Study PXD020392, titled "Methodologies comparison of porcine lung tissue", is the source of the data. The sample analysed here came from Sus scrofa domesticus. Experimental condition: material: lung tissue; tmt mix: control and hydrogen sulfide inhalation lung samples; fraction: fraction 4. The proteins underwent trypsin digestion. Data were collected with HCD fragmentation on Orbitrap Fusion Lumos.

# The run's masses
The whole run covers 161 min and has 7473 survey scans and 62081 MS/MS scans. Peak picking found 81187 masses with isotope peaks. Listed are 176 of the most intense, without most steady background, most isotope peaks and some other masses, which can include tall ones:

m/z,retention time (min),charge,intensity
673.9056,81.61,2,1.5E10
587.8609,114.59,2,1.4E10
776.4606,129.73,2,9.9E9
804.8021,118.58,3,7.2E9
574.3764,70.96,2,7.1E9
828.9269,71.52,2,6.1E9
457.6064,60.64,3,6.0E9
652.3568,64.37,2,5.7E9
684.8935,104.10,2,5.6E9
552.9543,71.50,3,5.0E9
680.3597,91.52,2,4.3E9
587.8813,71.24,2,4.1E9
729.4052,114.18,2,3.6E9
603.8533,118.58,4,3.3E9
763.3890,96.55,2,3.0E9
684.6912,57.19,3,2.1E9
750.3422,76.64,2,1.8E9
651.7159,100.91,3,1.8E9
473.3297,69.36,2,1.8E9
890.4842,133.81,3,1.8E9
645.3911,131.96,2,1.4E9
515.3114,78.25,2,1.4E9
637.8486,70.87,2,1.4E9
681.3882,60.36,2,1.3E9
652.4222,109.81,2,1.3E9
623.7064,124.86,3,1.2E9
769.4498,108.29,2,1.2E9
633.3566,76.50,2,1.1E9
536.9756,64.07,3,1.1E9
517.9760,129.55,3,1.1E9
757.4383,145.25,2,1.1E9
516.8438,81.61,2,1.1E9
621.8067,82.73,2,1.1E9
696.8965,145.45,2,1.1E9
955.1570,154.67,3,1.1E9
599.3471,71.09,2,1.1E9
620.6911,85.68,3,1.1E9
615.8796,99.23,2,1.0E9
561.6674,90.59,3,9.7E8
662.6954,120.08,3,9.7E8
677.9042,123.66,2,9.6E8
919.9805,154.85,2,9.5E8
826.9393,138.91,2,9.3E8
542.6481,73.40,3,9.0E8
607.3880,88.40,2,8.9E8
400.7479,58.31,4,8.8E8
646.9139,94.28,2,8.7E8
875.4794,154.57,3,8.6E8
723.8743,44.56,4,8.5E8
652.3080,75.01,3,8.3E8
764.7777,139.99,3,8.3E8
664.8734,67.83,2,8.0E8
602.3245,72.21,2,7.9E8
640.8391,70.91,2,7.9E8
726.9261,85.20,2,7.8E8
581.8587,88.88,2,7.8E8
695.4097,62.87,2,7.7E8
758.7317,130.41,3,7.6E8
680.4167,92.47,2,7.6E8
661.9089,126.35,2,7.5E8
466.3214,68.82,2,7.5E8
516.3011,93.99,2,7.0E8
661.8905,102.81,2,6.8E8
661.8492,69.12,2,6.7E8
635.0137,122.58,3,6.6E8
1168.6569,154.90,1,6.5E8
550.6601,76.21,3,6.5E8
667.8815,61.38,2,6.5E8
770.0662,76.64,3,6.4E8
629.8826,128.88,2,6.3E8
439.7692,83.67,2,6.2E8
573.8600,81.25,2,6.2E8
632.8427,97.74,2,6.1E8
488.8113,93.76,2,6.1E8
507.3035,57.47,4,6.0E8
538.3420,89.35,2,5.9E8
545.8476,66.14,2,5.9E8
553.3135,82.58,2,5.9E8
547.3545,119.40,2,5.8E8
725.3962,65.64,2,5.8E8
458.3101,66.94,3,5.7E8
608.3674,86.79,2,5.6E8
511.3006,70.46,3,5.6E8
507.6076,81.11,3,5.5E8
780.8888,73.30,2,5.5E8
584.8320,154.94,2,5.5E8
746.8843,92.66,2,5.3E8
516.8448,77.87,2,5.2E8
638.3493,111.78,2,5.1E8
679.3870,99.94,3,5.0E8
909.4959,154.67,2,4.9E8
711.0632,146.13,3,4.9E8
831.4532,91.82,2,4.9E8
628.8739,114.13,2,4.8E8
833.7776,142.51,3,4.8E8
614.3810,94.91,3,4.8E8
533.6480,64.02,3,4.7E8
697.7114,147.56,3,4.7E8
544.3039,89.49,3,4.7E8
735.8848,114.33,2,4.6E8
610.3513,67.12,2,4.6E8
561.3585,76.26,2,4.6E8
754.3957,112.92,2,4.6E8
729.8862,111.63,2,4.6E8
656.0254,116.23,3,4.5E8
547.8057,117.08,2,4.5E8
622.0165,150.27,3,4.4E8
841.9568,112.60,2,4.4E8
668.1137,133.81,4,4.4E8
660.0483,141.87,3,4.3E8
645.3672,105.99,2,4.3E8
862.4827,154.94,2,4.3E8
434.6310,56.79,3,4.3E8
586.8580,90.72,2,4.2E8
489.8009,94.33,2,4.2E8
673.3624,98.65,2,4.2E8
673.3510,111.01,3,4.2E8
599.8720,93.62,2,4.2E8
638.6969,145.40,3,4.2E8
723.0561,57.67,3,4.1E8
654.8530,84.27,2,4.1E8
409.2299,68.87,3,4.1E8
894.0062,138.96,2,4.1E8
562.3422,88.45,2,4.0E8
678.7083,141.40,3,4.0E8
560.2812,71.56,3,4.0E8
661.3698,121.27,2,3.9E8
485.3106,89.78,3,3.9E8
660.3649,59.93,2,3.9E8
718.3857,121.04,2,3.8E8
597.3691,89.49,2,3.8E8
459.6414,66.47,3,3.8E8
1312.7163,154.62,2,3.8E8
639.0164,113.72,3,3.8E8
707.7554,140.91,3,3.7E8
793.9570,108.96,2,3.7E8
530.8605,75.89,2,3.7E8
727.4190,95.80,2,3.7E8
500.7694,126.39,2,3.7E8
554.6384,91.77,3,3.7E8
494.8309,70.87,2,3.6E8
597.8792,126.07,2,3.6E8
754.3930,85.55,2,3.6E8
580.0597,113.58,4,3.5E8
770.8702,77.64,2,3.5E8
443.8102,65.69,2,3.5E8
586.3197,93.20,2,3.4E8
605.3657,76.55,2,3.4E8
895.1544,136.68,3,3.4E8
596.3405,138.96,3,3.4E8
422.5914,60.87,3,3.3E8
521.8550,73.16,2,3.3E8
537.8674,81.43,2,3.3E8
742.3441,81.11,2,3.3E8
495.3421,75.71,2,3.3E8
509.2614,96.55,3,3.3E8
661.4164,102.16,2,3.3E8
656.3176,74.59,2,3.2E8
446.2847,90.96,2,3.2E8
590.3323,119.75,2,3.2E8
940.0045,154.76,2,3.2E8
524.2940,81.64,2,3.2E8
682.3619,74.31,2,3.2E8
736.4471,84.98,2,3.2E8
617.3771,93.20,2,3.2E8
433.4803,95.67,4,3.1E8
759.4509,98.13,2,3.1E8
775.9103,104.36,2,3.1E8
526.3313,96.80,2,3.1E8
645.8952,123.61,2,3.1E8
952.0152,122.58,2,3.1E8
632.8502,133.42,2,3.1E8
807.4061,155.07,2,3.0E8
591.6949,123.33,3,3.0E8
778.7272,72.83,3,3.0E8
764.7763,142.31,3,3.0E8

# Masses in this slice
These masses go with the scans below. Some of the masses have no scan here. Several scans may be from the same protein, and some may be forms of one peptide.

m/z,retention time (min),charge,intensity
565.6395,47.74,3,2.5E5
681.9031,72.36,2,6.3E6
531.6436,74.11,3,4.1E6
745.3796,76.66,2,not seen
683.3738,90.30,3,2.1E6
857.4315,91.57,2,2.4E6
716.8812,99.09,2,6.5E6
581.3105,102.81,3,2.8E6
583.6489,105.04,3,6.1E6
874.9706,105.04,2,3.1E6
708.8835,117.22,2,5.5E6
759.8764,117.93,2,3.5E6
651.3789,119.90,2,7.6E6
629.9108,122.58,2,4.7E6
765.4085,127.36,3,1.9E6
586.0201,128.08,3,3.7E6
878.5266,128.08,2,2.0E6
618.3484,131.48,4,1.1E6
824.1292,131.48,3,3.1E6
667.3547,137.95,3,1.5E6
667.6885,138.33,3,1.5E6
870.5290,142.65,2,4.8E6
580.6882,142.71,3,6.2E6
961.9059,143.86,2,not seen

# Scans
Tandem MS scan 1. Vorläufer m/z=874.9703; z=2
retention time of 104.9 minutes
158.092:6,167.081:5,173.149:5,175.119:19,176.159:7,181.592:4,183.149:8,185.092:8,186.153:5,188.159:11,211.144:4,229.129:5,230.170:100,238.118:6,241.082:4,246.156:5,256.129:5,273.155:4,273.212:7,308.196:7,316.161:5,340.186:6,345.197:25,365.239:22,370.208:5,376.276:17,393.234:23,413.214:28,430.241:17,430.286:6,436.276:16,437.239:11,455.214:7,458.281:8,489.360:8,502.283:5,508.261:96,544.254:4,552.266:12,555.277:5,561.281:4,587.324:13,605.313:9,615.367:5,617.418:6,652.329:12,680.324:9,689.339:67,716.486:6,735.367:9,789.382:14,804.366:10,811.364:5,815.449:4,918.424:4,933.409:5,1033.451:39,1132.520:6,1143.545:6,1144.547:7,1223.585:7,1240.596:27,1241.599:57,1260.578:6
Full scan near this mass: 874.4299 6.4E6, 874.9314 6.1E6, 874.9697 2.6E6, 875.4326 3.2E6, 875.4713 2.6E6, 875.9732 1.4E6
Best match: [TMT6plex]-DLESDEDVQIK[TMT6plex] (99%)
Protein: Apolipoprotein B (APOB, A0A8D1DBA1)
Fragment assignments:
  376.276 y(1)
  489.360 y(2)
  617.418 y(3)
  716.486 y(4)
  345.197 b(1)
  458.281 b(2)
  587.324 b(3)
  789.382 b(5)
  918.424 b(6)
  1033.451 b(7)
  1132.520 b(8)
  1260.578 b(9)
  430.286 a(2)
  230.170 whole tag
Likely co-fragmented peptide: [TMT6plex]-YDPPLEDGAMPSAR [z=2] - y(1) 175.119, y(2) 246.156, y(4) 430.241, b(2) 508.261, y(5) 561.281, b(3) 605.313, y(7) 689.339, y(8) 804.366, b(5) 815.449, y(9) 933.409, y(11) 1143.545, y(12) 1240.596

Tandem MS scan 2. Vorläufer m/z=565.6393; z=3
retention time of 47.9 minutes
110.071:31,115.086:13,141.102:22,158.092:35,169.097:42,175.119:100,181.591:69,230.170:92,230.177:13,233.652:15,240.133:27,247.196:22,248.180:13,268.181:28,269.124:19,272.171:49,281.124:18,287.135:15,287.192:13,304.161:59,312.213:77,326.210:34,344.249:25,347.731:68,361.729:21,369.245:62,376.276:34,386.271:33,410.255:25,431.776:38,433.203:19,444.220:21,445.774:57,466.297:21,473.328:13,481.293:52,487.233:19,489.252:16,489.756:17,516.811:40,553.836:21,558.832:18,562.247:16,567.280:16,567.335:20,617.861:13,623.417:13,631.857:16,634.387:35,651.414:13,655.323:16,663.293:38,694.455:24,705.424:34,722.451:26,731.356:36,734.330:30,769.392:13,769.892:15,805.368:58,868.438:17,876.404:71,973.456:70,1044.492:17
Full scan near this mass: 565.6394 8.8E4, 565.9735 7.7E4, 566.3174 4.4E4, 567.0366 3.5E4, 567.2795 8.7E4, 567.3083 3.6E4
Best match: [TMT6plex]-RPPAAPAAATEEER (99%)
Protein: Large neutral amino acids transporter small subunit 1 (SLC7A5, K9IVK6)
Fragment assignments:
  175.119 y(1)
  304.161 y(2)
  433.203 y(3)
  562.247 y(4)
  663.293 y(5)
  734.330 y(6)
  805.368 y(7)
  876.404 y(8)
  973.456 y(9)
  487.233 y(9) 2+
  1044.492 y(10)
  655.323 y(13) 2+
  386.271 b(1)
  651.414 b(4)
  326.210 b(4) 2+
  722.451 b(5)
  361.729 b(5) 2+
  410.255 b(6) 2+
  445.774 b(7) 2+
  481.293 b(8) 2+
  516.811 b(9) 2+
  567.335 b(10) 2+
  631.857 b(11) 2+
  158.092 y(1)-NH3
  287.135 y(2)-NH3
  466.297 b(2)-NH3
  233.652 b(2)-NH3 2+
  634.387 b(4)-NH3
  705.424 b(5)-NH3
  623.417 a(4)
  694.455 a(5)
  141.102 int PA-CO
  169.097 int PA
  240.133 int PAA
  230.170 whole tag

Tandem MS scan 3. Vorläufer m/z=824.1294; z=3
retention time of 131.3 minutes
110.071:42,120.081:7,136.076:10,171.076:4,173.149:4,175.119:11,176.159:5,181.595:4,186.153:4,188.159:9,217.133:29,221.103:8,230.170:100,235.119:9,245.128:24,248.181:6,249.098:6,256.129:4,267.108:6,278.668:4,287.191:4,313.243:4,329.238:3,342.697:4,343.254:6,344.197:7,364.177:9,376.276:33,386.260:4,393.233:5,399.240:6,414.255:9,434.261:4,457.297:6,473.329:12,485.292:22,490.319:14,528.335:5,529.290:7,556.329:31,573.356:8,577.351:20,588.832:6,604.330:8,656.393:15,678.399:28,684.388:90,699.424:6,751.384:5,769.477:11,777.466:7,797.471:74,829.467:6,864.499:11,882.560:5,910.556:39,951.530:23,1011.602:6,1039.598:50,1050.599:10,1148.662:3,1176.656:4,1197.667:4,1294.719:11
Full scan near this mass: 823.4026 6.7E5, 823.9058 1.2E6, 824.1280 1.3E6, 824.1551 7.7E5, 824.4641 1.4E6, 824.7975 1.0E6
Best match: [TMT6plex]-PSAAQLLEHPFVSSVTSNK[TMT6plex] (99%)
Protein: non-specific serine/threonine protein kinase (STK10, A0A0B8RVG3)
Fragment assignments:
  376.276 y(1)
  490.319 y(2)
  577.351 y(3)
  678.399 y(4)
  777.466 y(5)
  864.499 y(6)
  951.530 y(7)
  1050.599 y(8)
  1197.667 y(9)
  1294.719 y(10)
  414.255 b(2)
  485.292 b(3)
  556.329 b(4)
  684.388 b(5)
  797.471 b(6)
  910.556 b(7)
  1039.598 b(8)
  1176.656 b(9)
  588.832 b(9) 2+
  386.260 a(2)
  457.297 a(3)
  528.335 a(4)
  656.393 a(5)
  769.477 a(6)
  882.560 a(7)
  1011.602 a(8)
  1148.662 a(9)
  217.133 int PF-CO
  235.119 int HP
  245.128 int PF
  249.098 int EH-H2O
  267.108 int EH
  344.197 int PFV
  110.071 immonium H
  120.081 immonium F
  230.170 whole tag

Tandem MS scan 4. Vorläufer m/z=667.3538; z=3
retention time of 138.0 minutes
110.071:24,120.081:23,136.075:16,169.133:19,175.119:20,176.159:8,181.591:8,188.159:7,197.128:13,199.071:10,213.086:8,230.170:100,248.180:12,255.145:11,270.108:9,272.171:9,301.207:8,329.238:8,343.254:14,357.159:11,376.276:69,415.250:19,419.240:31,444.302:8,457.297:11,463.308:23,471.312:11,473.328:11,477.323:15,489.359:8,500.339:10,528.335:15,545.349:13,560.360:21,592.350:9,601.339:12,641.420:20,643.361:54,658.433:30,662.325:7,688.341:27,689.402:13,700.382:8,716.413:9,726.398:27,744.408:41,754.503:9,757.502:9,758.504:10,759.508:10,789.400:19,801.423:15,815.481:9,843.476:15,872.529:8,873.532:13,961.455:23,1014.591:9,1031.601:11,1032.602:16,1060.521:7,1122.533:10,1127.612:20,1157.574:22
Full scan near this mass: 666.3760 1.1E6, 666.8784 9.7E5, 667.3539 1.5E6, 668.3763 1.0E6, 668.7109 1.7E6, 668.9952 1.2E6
Best match: [TMT6plex]-ANIDTVPVC[Carbamidomethyl]IGPDFPR (99%)
Protein: Alpha-ketoglutarate-dependent dioxygenase FTO (A0A8D0W6S0)
Fragment assignments:
  175.119 y(1)
  272.171 y(2)
  419.240 y(3)
  688.341 y(6)
  801.423 y(7)
  961.455 y(8)
  1060.521 y(9)
  1157.574 y(10)
  301.207 b(1)
  415.250 b(2)
  528.335 b(3)
  643.361 b(4)
  744.408 b(5)
  843.476 b(6)
  255.145 y(2)-NH3
  726.398 b(5)-H2O
  500.339 a(3)
  716.413 a(5)
  815.481 a(6)
  270.108 int GPD
  357.159 int PVC[Carbamidomethyl]
  120.081 immonium F
  230.170 whole tag

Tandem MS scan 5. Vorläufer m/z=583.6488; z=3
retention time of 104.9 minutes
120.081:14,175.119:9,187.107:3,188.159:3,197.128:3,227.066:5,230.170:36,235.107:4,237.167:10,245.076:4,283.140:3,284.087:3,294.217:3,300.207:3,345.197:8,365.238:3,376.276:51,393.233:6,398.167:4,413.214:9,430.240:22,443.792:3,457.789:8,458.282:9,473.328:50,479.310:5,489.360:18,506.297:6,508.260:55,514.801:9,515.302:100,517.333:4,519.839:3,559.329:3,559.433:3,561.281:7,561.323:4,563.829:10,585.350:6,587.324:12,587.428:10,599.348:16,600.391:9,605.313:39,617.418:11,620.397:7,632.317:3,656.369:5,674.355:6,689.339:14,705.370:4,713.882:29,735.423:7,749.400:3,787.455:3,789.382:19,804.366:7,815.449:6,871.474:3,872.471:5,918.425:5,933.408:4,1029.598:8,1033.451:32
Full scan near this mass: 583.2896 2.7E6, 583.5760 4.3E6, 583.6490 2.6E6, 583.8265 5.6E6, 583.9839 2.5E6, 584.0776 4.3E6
Same neutral mass as scan 1, at another charge and at about the same time. Recurring here: that scan's b(2), b(3), b(5), b(6), b(7), y(1), y(2) and y(3).
Best match: [TMT6plex]-DLESDEDVQIK[TMT6plex] (99%)
Protein: Apolipoprotein B (APOB, A0A8D1DBA1)
Fragment assignments:
  376.276 y(1)
  489.360 y(2)
  617.418 y(3)
  345.197 b(1)
  458.282 b(2)
  587.324 b(3)
  674.355 b(4)
  789.382 b(5)
  918.425 b(6)
  1033.451 b(7)
  600.391 y(3)-NH3
  559.329 a(3)
  230.170 whole tag
Likely co-fragmented peptide: [TMT6plex]-YDPPLEDGAMPSAR [z=3] - y(1) 175.119, y(4) 430.240, b(2) 508.260, y(5) 561.281, b(3) 605.313, y(6) 632.317, y(7) 689.339, y(8) 804.366, b(5) 815.449, y(9) 933.408

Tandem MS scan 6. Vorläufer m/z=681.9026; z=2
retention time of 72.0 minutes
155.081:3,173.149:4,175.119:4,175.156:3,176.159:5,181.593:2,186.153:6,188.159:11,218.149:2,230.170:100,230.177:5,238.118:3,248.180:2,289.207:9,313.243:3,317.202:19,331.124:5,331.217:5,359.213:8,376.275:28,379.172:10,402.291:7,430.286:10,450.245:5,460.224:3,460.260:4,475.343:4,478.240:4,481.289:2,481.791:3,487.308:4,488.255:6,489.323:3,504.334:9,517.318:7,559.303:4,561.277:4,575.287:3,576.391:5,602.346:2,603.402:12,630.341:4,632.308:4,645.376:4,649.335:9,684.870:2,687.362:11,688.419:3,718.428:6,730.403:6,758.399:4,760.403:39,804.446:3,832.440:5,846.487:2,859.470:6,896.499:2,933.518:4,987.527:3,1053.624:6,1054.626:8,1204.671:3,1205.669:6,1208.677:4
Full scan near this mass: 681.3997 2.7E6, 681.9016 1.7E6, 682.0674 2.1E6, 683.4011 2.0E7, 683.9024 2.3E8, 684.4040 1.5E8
Best match: [TMT6plex]-SLSQDVQK[TMT6plex] (99%)
Protein: Apolipoprotein B (APOB, A0A8D1DBA1)
Fragment assignments:
  376.275 y(1)
  504.334 y(2)
  603.402 y(3)
  718.428 y(4)
  846.487 y(5)
  933.518 y(6)
  317.202 b(1)
  430.286 b(2)
  517.318 b(3)
  645.376 b(4)
  760.403 b(5)
  859.470 b(6)
  987.527 b(7)
  487.308 y(2)-NH3
  289.207 a(1)
  402.291 a(2)
  489.323 a(3)
  331.124 int SQD
  230.170 whole tag

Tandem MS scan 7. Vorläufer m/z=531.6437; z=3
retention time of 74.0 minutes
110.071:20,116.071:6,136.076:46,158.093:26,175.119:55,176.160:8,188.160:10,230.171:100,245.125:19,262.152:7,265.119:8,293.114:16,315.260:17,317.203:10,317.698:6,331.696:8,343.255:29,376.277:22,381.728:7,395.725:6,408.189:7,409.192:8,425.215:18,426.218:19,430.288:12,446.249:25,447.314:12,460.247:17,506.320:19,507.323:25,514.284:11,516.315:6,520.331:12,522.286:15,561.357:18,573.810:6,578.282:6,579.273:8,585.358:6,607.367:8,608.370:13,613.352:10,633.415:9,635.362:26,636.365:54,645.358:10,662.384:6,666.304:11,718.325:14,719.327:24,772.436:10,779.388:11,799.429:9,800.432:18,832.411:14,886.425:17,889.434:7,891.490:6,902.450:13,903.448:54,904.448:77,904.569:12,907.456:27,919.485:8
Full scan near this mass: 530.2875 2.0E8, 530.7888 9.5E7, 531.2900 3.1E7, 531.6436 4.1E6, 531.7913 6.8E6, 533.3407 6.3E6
Best match: [TMT6plex]-RFEQEINAK[TMT6plex] (90%)
Protein: non-specific serine/threonine protein kinase (STK10, A0A0B8RVG3)
Fragment assignments:
  376.277 y(1)
  447.314 y(2)
  561.357 y(3)
  662.384 b(3)
  331.696 b(3) 2+
  395.725 b(4) 2+
  919.485 b(5)
  460.247 b(5) 2+
  573.810 b(7) 2+
  430.288 y(2)-NH3
  522.286 y(7)-NH3 2+
  516.315 b(2)-NH3
  645.358 b(3)-NH3
  772.436 b(4)-H2O
  891.490 a(5)
  230.171 whole tag
Likely co-fragmented peptide: [TMT6plex]-NM[Oxidation]SVHLSPC[Carbamidomethyl]FR [z=3] - y(1) 175.119, b(3) 578.282, y(4) 579.273, y(5) 666.304, y(6) 779.388

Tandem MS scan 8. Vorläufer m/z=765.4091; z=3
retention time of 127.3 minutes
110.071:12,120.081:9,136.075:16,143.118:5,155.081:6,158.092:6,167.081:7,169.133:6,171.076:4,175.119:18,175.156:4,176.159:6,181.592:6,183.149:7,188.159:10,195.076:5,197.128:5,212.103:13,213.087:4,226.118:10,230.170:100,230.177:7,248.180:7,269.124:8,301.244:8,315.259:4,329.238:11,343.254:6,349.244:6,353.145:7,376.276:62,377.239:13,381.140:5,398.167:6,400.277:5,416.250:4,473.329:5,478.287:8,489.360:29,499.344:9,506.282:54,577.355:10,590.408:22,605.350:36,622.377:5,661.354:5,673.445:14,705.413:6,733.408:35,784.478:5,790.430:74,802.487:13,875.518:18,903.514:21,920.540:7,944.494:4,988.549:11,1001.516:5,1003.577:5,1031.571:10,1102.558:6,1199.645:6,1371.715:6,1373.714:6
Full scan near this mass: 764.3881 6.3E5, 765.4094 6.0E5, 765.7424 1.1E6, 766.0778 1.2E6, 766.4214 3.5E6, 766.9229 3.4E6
Best match: [TMT6plex]-FEVQGLQPNGEEM[Oxidation]TLK[TMT6plex] (99%)
Protein: Ubiquitin-like modifier-activating enzyme 1 (UBA1, A0A0B8RZ10)
Fragment assignments:
  376.276 y(1)
  489.360 y(2)
  590.408 y(3)
  377.239 b(1)
  506.282 b(2)
  605.350 b(3)
  733.408 b(4)
  790.430 b(5)
  903.514 b(6)
  1031.571 b(7)
  673.445 y(4)-CH4SO
  802.487 y(5)-CH4SO
  988.549 y(7)-CH4SO
  1199.645 y(9)-CH4SO
  349.244 a(1)
  478.287 a(2)
  577.355 a(3)
  705.413 a(4)
  875.518 a(6)
  1003.577 a(7)
  212.103 int PN
  226.118 int QP
  269.124 int PNG
  398.167 int PNGE
  120.081 immonium F
  230.170 whole tag

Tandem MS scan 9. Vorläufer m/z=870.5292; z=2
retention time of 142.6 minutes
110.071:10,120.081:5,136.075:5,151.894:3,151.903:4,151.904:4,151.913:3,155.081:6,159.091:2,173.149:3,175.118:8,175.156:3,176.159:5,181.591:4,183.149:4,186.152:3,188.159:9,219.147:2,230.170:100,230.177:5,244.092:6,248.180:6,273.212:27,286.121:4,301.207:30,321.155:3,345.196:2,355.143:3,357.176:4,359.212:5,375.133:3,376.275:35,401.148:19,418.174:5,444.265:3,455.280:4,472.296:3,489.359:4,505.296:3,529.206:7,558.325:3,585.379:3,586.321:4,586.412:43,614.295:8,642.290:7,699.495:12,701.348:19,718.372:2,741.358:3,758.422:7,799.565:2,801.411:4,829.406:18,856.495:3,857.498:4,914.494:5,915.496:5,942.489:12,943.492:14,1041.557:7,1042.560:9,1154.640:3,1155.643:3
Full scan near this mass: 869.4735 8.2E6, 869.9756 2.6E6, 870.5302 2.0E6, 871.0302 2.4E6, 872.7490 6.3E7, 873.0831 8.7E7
Best match: [TMT6plex]-APGMDQLVLPIK[TMT6plex] (99%)
Protein: Mitochondrial amidoxime reducing component 2 (A0A480MK06)
Fragment assignments:
  376.275 y(1)
  489.359 y(2)
  586.412 y(3)
  699.495 y(4)
  301.207 b(1)
  455.280 b(3)
  586.321 b(4)
  701.348 b(5)
  829.406 b(6)
  942.489 b(7)
  1041.557 b(8)
  1154.640 b(9)
  273.212 a(1)
  558.325 a(4)
  801.411 a(6)
  914.494 a(7)
  286.121 int PGM
  357.176 int DQL
  375.133 int MDQ
  401.148 int PGMD
  529.206 int PGMDQ
  642.290 int PGMDQL
  230.170 whole tag
  943.492 b(7) M+1
  1042.560 b(8) M+1
  1155.643 b(9) M+1

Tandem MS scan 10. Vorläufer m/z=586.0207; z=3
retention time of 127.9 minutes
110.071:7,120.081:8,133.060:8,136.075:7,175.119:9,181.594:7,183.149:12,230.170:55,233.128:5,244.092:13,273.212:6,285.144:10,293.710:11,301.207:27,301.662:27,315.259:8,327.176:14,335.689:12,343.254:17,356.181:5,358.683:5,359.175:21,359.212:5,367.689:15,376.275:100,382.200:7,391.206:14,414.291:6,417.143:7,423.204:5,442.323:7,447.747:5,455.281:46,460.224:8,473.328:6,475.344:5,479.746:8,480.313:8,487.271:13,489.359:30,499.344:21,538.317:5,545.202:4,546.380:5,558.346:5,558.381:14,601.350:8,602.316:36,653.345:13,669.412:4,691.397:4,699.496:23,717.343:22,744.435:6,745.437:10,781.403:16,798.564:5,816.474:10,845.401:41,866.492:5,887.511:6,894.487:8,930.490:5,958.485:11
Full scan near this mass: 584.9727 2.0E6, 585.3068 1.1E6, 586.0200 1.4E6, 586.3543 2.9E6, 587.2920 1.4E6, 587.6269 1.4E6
Against scan 9, this peptide measures about 16.00 Da heavier. Shared peaks include that scan's b(1), b(3), y(1), y(2) and y(4). Shifted by that mass: scan 9's b(4) to 602.316, b(5) to 717.343, b(6) to 845.401, b(7) to 958.485.
Best match: [TMT6plex]-APGM[Oxidation]DQLVLPIK[TMT6plex] (99%)
Protein: Mitochondrial amidoxime reducing component 2 (A0A480MK06)
Fragment assignments:
  376.275 y(1)
  489.359 y(2)
  293.710 y(3) 2+
  699.496 y(4)
  798.564 y(5)
  301.207 b(1)
  455.281 b(3)
  602.316 b(4)
  717.343 b(5)
  845.401 b(6)
  958.485 b(7)
  538.317 b(4)-CH4SO
  653.345 b(5)-CH4SO
  781.403 b(6)-CH4SO
  894.487 b(7)-CH4SO
  273.212 a(1)
  930.490 a(7)
  244.092 int DQ
  417.143 int PGM[Oxidation]D
  545.202 int PGM[Oxidation]DQ
  230.170 whole tag

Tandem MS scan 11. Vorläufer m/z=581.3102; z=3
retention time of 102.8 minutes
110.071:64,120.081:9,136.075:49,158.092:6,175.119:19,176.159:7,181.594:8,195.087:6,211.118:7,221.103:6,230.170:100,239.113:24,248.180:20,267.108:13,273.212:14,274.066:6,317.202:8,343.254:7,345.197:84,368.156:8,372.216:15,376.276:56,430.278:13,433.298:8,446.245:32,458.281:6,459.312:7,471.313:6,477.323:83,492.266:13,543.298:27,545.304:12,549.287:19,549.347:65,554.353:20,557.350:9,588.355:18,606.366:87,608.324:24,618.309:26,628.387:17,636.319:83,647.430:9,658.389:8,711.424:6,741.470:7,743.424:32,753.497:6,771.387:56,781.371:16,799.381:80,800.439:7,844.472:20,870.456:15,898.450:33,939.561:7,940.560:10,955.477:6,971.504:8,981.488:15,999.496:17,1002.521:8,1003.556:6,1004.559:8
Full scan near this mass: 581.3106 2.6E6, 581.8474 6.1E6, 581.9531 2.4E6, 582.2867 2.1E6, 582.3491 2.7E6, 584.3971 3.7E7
Best match: [TMT6plex]-N[Deamidated]FGSYVTHETK[TMT6plex] (99%)
Protein: Dynein light chain (DYNLL1, A0A8D0VWG4)
Fragment assignments:
  376.276 y(1)
  477.323 y(2)
  606.366 y(3)
  743.424 y(4)
  372.216 y(4) 2+
  844.472 y(5)
  345.197 b(1)
  492.266 b(2)
  549.287 b(3)
  636.319 b(4)
  799.381 b(5)
  898.450 b(6)
  999.496 b(7)
  459.312 y(2)-H2O
  588.355 y(3)-H2O
  618.309 b(4)-H2O
  781.371 b(5)-H2O
  981.488 b(7)-H2O
  317.202 a(1)
  608.324 a(4)
  771.387 a(5)
  870.456 a(6)
  971.504 a(7)
  211.118 int TH-CO
  221.103 int TH-H2O
  239.113 int TH
  267.108 int HE
  368.156 int THE
  110.071 immonium H
  120.081 immonium F
  136.075 immonium Y
  230.170 whole tag

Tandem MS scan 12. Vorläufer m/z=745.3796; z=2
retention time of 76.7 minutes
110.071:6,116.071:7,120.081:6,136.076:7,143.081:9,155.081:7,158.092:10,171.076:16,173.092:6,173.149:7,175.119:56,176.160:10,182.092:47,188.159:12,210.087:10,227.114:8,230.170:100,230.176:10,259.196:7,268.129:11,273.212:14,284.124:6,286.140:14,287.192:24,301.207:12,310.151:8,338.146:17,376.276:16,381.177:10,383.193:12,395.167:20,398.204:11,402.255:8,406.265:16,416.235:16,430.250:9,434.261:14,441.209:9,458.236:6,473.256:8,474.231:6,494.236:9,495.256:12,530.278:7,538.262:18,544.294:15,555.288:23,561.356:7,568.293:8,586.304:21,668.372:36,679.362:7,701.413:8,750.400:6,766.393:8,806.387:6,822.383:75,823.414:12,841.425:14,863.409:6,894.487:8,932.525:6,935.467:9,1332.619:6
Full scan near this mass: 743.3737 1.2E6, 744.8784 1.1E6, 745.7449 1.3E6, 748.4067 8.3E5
Best match: [TMT6plex]-AENYDIPPADR (99%)
Protein: Ubiquitin-like modifier-activating enzyme 1 (UBA1, A0A0B8RZ10)
Fragment assignments:
  175.119 y(1)
  458.236 y(4)
  555.288 y(5)
  668.372 y(6)
  301.207 b(1)
  430.250 b(2)
  544.294 b(3)
  822.383 b(5)
  935.467 b(6)
  158.092 y(1)-NH3
  441.209 y(4)-NH3
  538.262 y(5)-NH3
  273.212 a(1)
  402.255 a(2)
  284.124 int PAD
  381.177 int PPAD
  136.076 immonium Y
  230.170 whole tag

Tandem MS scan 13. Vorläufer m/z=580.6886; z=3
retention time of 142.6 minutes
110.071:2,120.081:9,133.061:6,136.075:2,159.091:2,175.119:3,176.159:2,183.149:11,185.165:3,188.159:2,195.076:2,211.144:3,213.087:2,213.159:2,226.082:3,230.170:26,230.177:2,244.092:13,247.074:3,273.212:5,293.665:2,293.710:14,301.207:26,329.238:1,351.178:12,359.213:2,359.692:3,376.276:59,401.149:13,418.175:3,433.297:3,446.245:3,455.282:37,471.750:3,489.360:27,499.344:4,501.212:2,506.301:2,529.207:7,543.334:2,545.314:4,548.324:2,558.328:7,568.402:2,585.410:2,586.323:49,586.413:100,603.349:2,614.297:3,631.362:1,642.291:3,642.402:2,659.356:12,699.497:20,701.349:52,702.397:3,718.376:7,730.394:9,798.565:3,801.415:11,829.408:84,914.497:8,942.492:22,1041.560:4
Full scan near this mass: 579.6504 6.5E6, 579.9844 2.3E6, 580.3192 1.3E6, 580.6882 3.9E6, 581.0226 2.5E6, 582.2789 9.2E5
Same neutral mass as scan 9, at another charge and at about the same time. Recurring here: that scan's b(5), b(6), b(7), b(8), y(1), y(2), y(3) and y(4).
Best match: [TMT6plex]-APGMDQLVLPIK[TMT6plex] (99%)
Protein: Mitochondrial amidoxime reducing component 2 (A0A480MK06)
Fragment assignments:
  376.276 y(1)
  489.360 y(2)
  586.413 y(3)
  293.710 y(3) 2+
  699.497 y(4)
  798.565 y(5)
  301.207 b(1)
  455.282 b(3)
  586.323 b(4)
  701.349 b(5)
  829.408 b(6)
  942.492 b(7)
  1041.560 b(8)
  568.402 y(3)-H2O
  273.212 a(1)
  558.328 a(4)
  801.415 a(6)
  914.497 a(7)
  183.149 int LP-CO
  185.165 int LV-CO
  211.144 int LP
  213.159 int LV
  244.092 int DQ
  247.074 int MD
  401.149 int PGMD
  529.207 int PGMDQ
  642.291 int PGMDQL
  230.170 whole tag

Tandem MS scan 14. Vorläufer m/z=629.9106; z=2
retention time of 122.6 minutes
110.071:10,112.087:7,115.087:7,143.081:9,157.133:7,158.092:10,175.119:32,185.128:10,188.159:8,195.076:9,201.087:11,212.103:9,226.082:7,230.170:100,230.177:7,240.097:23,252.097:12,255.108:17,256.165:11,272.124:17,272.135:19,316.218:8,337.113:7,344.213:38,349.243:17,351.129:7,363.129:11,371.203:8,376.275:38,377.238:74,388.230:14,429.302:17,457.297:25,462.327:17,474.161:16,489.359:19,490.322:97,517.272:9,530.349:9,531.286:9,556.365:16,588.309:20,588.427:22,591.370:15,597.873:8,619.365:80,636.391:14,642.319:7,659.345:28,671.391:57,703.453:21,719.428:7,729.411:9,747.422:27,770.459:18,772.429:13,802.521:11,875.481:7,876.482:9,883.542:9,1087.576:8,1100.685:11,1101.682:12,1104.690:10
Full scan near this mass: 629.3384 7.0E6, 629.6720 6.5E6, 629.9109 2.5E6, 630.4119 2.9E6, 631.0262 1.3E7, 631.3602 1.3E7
Best match: [TMT6plex]-NLVDVLK[TMT6plex] (99%)
Protein: Apolipoprotein B (APOB, A0A8D1DBA1)
Fragment assignments:
  376.275 y(1)
  489.359 y(2)
  588.427 y(3)
  703.453 y(4)
  802.521 y(5)
  344.213 b(1)
  457.297 b(2)
  556.365 b(3)
  671.391 b(4)
  770.459 b(5)
  883.542 b(6)
  316.218 a(1)
  429.302 a(2)
  230.170 whole tag

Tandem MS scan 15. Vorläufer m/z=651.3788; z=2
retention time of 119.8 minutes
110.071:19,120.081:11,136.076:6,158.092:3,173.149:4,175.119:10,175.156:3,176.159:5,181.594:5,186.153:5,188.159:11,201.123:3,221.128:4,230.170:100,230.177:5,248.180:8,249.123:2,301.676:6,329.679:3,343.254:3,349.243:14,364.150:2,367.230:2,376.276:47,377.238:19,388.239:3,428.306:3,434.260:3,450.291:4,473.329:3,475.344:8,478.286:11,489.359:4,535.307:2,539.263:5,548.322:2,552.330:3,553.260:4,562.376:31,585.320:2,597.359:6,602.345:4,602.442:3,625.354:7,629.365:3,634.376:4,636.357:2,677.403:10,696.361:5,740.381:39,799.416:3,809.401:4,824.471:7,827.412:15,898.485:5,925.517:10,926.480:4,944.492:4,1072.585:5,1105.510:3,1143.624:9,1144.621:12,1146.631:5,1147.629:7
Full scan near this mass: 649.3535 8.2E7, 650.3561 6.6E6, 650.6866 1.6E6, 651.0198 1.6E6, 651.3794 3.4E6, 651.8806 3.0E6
Best match: [TMT6plex]-FTFDSVK[TMT6plex] (99%)
Protein: Apolipoprotein B (APOB, A0A8D1DBA1)
Fragment assignments:
  376.276 y(1)
  475.344 y(2)
  562.376 y(3)
  677.403 y(4)
  824.471 y(5)
  925.517 y(6)
  377.238 b(1)
  478.286 b(2)
  625.354 b(3)
  740.381 b(4)
  827.412 b(5)
  926.480 b(6)
  809.401 b(5)-H2O
  349.243 a(1)
  450.291 a(2)
  597.359 a(3)
  799.416 a(5)
  898.485 a(6)
  221.128 int TF-CO
  249.123 int TF
  364.150 int TFD
  120.081 immonium F
  230.170 whole tag

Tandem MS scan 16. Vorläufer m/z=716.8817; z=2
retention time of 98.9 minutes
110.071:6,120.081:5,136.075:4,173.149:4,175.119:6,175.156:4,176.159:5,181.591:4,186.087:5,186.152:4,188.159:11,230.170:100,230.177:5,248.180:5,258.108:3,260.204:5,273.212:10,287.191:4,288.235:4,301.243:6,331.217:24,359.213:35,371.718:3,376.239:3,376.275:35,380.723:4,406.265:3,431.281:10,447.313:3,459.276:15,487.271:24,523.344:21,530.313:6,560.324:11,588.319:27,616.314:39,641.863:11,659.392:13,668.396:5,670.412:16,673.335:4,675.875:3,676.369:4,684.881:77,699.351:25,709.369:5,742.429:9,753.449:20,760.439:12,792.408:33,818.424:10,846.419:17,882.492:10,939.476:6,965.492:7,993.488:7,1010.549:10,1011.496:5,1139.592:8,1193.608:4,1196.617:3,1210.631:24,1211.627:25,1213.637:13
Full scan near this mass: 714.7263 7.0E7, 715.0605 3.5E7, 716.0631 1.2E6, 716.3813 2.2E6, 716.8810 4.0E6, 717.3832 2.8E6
Best match: [TMT6plex]-EQEM[Oxidation]FFK[TMT6plex] (98%)
Protein: non-specific serine/threonine protein kinase (STK10, A0A0B8RVG3)
Fragment assignments:
  376.275 y(1)
  523.344 y(2)
  670.412 y(3)
  359.213 b(1)
  487.271 b(2)
  616.314 b(3)
  753.449 y(4)-CH4SO
  882.492 y(5)-CH4SO
  1010.549 y(6)-CH4SO
  699.351 b(4)-CH4SO
  846.419 b(5)-CH4SO
  993.488 b(6)-CH4SO
  331.217 a(1)
  459.276 a(2)
  588.319 a(3)
  684.881 prec-CH4SO 2+
  120.081 immonium F
  230.170 whole tag

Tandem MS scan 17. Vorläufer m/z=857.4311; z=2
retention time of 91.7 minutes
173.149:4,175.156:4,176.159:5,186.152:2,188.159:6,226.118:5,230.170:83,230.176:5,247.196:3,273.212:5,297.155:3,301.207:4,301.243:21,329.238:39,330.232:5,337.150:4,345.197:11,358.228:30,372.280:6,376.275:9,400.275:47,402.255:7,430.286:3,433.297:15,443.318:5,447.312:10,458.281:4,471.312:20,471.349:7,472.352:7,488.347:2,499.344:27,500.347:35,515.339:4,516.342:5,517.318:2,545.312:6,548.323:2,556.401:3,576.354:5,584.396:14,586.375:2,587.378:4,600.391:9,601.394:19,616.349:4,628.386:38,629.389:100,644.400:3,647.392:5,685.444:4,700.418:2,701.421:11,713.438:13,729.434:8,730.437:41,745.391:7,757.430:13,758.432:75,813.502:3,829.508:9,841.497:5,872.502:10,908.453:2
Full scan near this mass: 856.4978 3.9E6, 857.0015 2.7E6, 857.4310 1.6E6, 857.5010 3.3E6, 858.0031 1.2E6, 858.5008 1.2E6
Best match: [TMT6plex]-DLSAEYEEN[Deamidated]GK[TMT6plex] (75%); none of these (25%)
Protein: Apolipoprotein B (APOB, A0A8D1DBA1), if the peptide is right
Fragment assignments:
  376.275 y(1)
  433.297 y(2)
  548.323 y(3)
  345.197 b(1)
  458.281 b(2)
  545.312 b(3)
  616.349 b(4)
  745.391 b(5)
  908.453 b(6)
  430.286 a(2)
  517.318 a(3)
  230.170 whole tag

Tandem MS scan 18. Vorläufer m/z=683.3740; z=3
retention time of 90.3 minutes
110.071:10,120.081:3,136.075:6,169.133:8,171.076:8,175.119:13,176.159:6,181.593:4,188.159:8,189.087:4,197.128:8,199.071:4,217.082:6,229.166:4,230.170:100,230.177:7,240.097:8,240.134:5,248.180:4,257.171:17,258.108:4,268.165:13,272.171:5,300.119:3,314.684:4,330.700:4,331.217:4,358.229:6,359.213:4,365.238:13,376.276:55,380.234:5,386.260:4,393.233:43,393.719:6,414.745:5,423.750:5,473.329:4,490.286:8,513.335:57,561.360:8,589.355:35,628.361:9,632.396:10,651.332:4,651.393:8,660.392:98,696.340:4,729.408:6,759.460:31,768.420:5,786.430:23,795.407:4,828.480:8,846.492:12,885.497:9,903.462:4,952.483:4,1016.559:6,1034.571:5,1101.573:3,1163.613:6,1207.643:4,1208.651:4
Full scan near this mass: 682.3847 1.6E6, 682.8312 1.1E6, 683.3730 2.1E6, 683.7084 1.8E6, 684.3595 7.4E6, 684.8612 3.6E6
Best match: [TMT6plex]-YPVAVSTSEVGTDHK[TMT6plex] (99%)
Protein: Transcription activation suppressor (TASOR, A0A8D1C9K9)
Fragment assignments:
  376.276 y(1)
  513.335 y(2)
  257.171 y(2) 2+
  628.361 y(3)
  314.684 y(3) 2+
  729.408 y(4)
  786.430 y(5)
  393.719 y(5) 2+
  885.497 y(6)
  1101.573 y(8)
  393.233 b(1)
  490.286 b(2)
  589.355 b(3)
  660.392 b(4)
  759.460 b(5)
  846.492 b(6)
  1034.571 b(8)
  1163.613 b(9)
  768.420 y(5)-H2O
  828.480 b(6)-H2O
  1016.559 b(8)-H2O
  365.238 a(1)
  561.360 a(3)
  632.396 a(4)
  169.133 int PV-CO
  171.076 int ST-H2O
  189.087 int ST
  197.128 int PV
  199.071 int SE-H2O
  217.082 int SE
  268.165 int PVA
  110.071 immonium H
  136.075 immonium Y
  230.170 whole tag

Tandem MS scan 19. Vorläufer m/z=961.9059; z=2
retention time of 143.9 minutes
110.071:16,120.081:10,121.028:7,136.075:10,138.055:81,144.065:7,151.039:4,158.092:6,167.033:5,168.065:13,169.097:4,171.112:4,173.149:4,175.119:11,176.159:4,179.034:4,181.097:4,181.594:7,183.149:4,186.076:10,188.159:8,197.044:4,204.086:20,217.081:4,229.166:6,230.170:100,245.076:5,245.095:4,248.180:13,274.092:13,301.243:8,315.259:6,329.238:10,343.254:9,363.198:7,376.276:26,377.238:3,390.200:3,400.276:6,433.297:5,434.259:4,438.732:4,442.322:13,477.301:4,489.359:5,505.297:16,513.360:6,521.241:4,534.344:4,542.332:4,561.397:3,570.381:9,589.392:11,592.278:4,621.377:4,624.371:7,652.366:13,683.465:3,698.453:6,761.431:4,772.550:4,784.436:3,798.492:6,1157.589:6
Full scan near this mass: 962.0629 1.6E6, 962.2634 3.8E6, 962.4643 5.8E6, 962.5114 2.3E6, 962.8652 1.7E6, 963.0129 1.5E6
Best match: unknown

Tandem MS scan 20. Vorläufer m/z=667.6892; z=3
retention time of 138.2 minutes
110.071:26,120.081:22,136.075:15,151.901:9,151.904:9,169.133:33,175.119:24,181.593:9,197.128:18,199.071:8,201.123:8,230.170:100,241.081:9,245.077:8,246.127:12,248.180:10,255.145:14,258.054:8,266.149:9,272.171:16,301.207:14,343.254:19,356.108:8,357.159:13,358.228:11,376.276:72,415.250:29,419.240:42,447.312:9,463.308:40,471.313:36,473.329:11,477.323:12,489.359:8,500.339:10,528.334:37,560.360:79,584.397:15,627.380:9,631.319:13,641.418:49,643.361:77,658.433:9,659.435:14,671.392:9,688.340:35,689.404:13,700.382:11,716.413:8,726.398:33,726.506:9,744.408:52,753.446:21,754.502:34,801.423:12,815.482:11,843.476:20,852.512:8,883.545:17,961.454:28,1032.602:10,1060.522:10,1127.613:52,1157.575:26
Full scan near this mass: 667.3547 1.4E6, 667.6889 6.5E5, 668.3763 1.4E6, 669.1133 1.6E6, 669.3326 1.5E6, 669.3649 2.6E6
Best match: [TMT6plex]-ANIDTVPVC[Carbamidomethyl]IGPDFPR with an M+1 precursor (99%)
Protein: Alpha-ketoglutarate-dependent dioxygenase FTO (A0A8D0W6S0)
Fragment assignments:
  175.119 y(1)
  272.171 y(2)
  419.240 y(3)
  631.319 y(5)
  688.340 y(6)
  801.423 y(7)
  961.454 y(8)
  1060.522 y(9)
  1157.575 y(10)
  301.207 b(1)
  415.250 b(2)
  528.334 b(3)
  643.361 b(4)
  744.408 b(5)
  843.476 b(6)
  255.145 y(2)-NH3
  726.398 b(5)-H2O
  500.339 a(3)
  716.413 a(5)
  815.482 a(6)
  357.159 int PVC[Carbamidomethyl]
  120.081 immonium F
  230.170 whole tag

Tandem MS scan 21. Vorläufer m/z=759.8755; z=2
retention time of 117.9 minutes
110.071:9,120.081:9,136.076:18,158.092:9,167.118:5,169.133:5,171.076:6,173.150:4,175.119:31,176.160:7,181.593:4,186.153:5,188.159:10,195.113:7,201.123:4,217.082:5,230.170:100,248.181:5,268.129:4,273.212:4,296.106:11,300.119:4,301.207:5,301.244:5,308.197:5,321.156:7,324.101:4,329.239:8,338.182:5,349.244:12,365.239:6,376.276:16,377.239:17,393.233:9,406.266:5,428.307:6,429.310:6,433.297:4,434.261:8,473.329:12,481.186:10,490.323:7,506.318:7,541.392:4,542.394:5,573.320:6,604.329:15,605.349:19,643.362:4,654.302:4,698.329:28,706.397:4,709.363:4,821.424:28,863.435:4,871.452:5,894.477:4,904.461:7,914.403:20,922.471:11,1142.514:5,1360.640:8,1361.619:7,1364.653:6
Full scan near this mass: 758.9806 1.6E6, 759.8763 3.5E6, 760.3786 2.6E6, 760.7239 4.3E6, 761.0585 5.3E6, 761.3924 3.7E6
Best match: [TMT6plex]-FLDTDTVC[Carbamidomethyl]YR (99%)
Protein: ATP synthase mitochondrial F1 complex assembly factor 2 (A0A8D2CDA8)
Fragment assignments:
  175.119 y(1)
  338.182 y(2)
  698.329 y(5)
  914.403 y(7)
  1142.514 y(9)
  377.239 b(1)
  490.323 b(2)
  605.349 b(3)
  706.397 b(4)
  821.424 b(5)
  922.471 b(6)
  158.092 y(1)-NH3
  321.156 y(2)-NH3
  481.186 y(3)-NH3
  904.461 b(6)-H2O
  349.244 a(1)
  894.477 a(6)
  120.081 immonium F
  136.076 immonium Y
  230.170 whole tag

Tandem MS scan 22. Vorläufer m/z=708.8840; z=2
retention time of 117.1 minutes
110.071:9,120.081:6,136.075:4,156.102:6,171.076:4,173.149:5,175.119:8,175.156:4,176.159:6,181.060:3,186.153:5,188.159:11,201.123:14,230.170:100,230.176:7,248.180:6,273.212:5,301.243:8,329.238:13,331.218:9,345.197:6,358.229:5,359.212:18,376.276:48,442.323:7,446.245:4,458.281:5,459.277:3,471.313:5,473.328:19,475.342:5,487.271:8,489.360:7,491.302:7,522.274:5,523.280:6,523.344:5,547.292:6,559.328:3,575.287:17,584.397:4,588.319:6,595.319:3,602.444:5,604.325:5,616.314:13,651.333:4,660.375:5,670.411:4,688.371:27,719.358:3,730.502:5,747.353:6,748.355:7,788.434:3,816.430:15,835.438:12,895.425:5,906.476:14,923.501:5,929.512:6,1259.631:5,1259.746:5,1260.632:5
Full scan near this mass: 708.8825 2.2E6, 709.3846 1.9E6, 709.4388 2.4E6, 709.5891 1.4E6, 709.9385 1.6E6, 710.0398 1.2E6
Against scan 16, this peptide measures about 16.00 Da lighter. The peaks in common include that scan's b(1), b(2), b(3), y(1), y(2) and y(3).
Best match: [TMT6plex]-EQEMFFK[TMT6plex] (99%)
Protein: non-specific serine/threonine protein kinase (STK10, A0A0B8RVG3)
Fragment assignments:
  376.276 y(1)
  523.344 y(2)
  670.411 y(3)
  359.212 b(1)
  487.271 b(2)
  616.314 b(3)
  747.353 b(4)
  331.218 a(1)
  459.277 a(2)
  588.319 a(3)
  719.358 a(4)
  120.081 immonium F
  230.170 whole tag

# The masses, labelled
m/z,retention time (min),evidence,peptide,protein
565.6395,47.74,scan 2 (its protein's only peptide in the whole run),[TMT6plex]-RPPAAPAAATEEER,SLC7A5 (rests on one peptide)
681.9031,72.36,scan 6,[TMT6plex]-SLSQDVQK[TMT6plex],APOB
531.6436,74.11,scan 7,[TMT6plex]-RFEQEINAK[TMT6plex],STK10
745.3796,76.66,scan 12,[TMT6plex]-AENYDIPPADR,UBA1
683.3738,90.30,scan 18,[TMT6plex]-YPVAVSTSEVGTDHK[TMT6plex],TASOR
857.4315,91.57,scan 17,[TMT6plex]-DLSAEYEEN[Deamidated]GK[TMT6plex] (uncertain),"APOB, if the peptide is right"
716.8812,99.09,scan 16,[TMT6plex]-EQEM[Oxidation]FFK[TMT6plex],STK10
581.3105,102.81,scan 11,[TMT6plex]-N[Deamidated]FGSYVTHETK[TMT6plex],DYNLL1
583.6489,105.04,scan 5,[TMT6plex]-DLESDEDVQIK[TMT6plex],APOB
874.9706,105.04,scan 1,[TMT6plex]-DLESDEDVQIK[TMT6plex],APOB
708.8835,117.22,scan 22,[TMT6plex]-EQEMFFK[TMT6plex],STK10
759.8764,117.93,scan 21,[TMT6plex]-FLDTDTVC[Carbamidomethyl]YR,ATP synthase mitochondrial F1 complex assembly factor 2 (A0A8D2CDA8)
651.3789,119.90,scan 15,[TMT6plex]-FTFDSVK[TMT6plex],APOB
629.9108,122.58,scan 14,[TMT6plex]-NLVDVLK[TMT6plex],APOB
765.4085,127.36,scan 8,[TMT6plex]-FEVQGLQPNGEEM[Oxidation]TLK[TMT6plex],UBA1
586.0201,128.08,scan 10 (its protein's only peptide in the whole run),[TMT6plex]-APGM[Oxidation]DQLVLPIK[TMT6plex],Mitochondrial amidoxime reducing component 2 (A0A480MK06) (rests on one peptide)
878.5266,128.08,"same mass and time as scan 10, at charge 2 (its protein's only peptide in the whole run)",[TMT6plex]-APGM[Oxidation]DQLVLPIK[TMT6plex],Mitochondrial amidoxime reducing component 2 (A0A480MK06) (rests on one peptide)
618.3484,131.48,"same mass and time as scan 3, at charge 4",[TMT6plex]-PSAAQLLEHPFVSSVTSNK[TMT6plex],STK10
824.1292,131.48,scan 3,[TMT6plex]-PSAAQLLEHPFVSSVTSNK[TMT6plex],STK10
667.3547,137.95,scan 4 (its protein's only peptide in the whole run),[TMT6plex]-ANIDTVPVC[Carbamidomethyl]IGPDFPR,Alpha-ketoglutarate-dependent dioxygenase FTO (A0A8D0W6S0) (rests on one peptide)
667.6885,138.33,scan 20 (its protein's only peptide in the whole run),[TMT6plex]-ANIDTVPVC[Carbamidomethyl]IGPDFPR with an M+1 precursor,Alpha-ketoglutarate-dependent dioxygenase FTO (A0A8D0W6S0) (rests on one peptide)
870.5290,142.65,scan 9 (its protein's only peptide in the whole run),[TMT6plex]-APGMDQLVLPIK[TMT6plex],Mitochondrial amidoxime reducing component 2 (A0A480MK06) (rests on one peptide)
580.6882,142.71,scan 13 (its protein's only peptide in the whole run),[TMT6plex]-APGMDQLVLPIK[TMT6plex],Mitochondrial amidoxime reducing component 2 (A0A480MK06) (rests on one peptide)
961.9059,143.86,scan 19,unknown,-

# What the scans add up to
- Scans 1, 5, 6, 14 and 15: 4 peptides of Apolipoprotein B (APOB, A0A8D1DBA1). These scans cover residues 4044-4054, 4262-4268, 4284-4291 and 4422-4428 of its 4574 residues. Scan 17 may belong here too.
- Scans 3, 7, 16 and 22: 3 peptides of non-specific serine/threonine protein kinase (STK10, A0A0B8RVG3). These scans cover residues 283-301, 599-607 and 936-942 of its 970 residues.
- Scans 8 and 12: 2 peptides of Ubiquitin-like modifier-activating enzyme 1 (UBA1, A0A0B8RZ10). These scans cover residues 870-880 and 958-973 of its 1058 residues.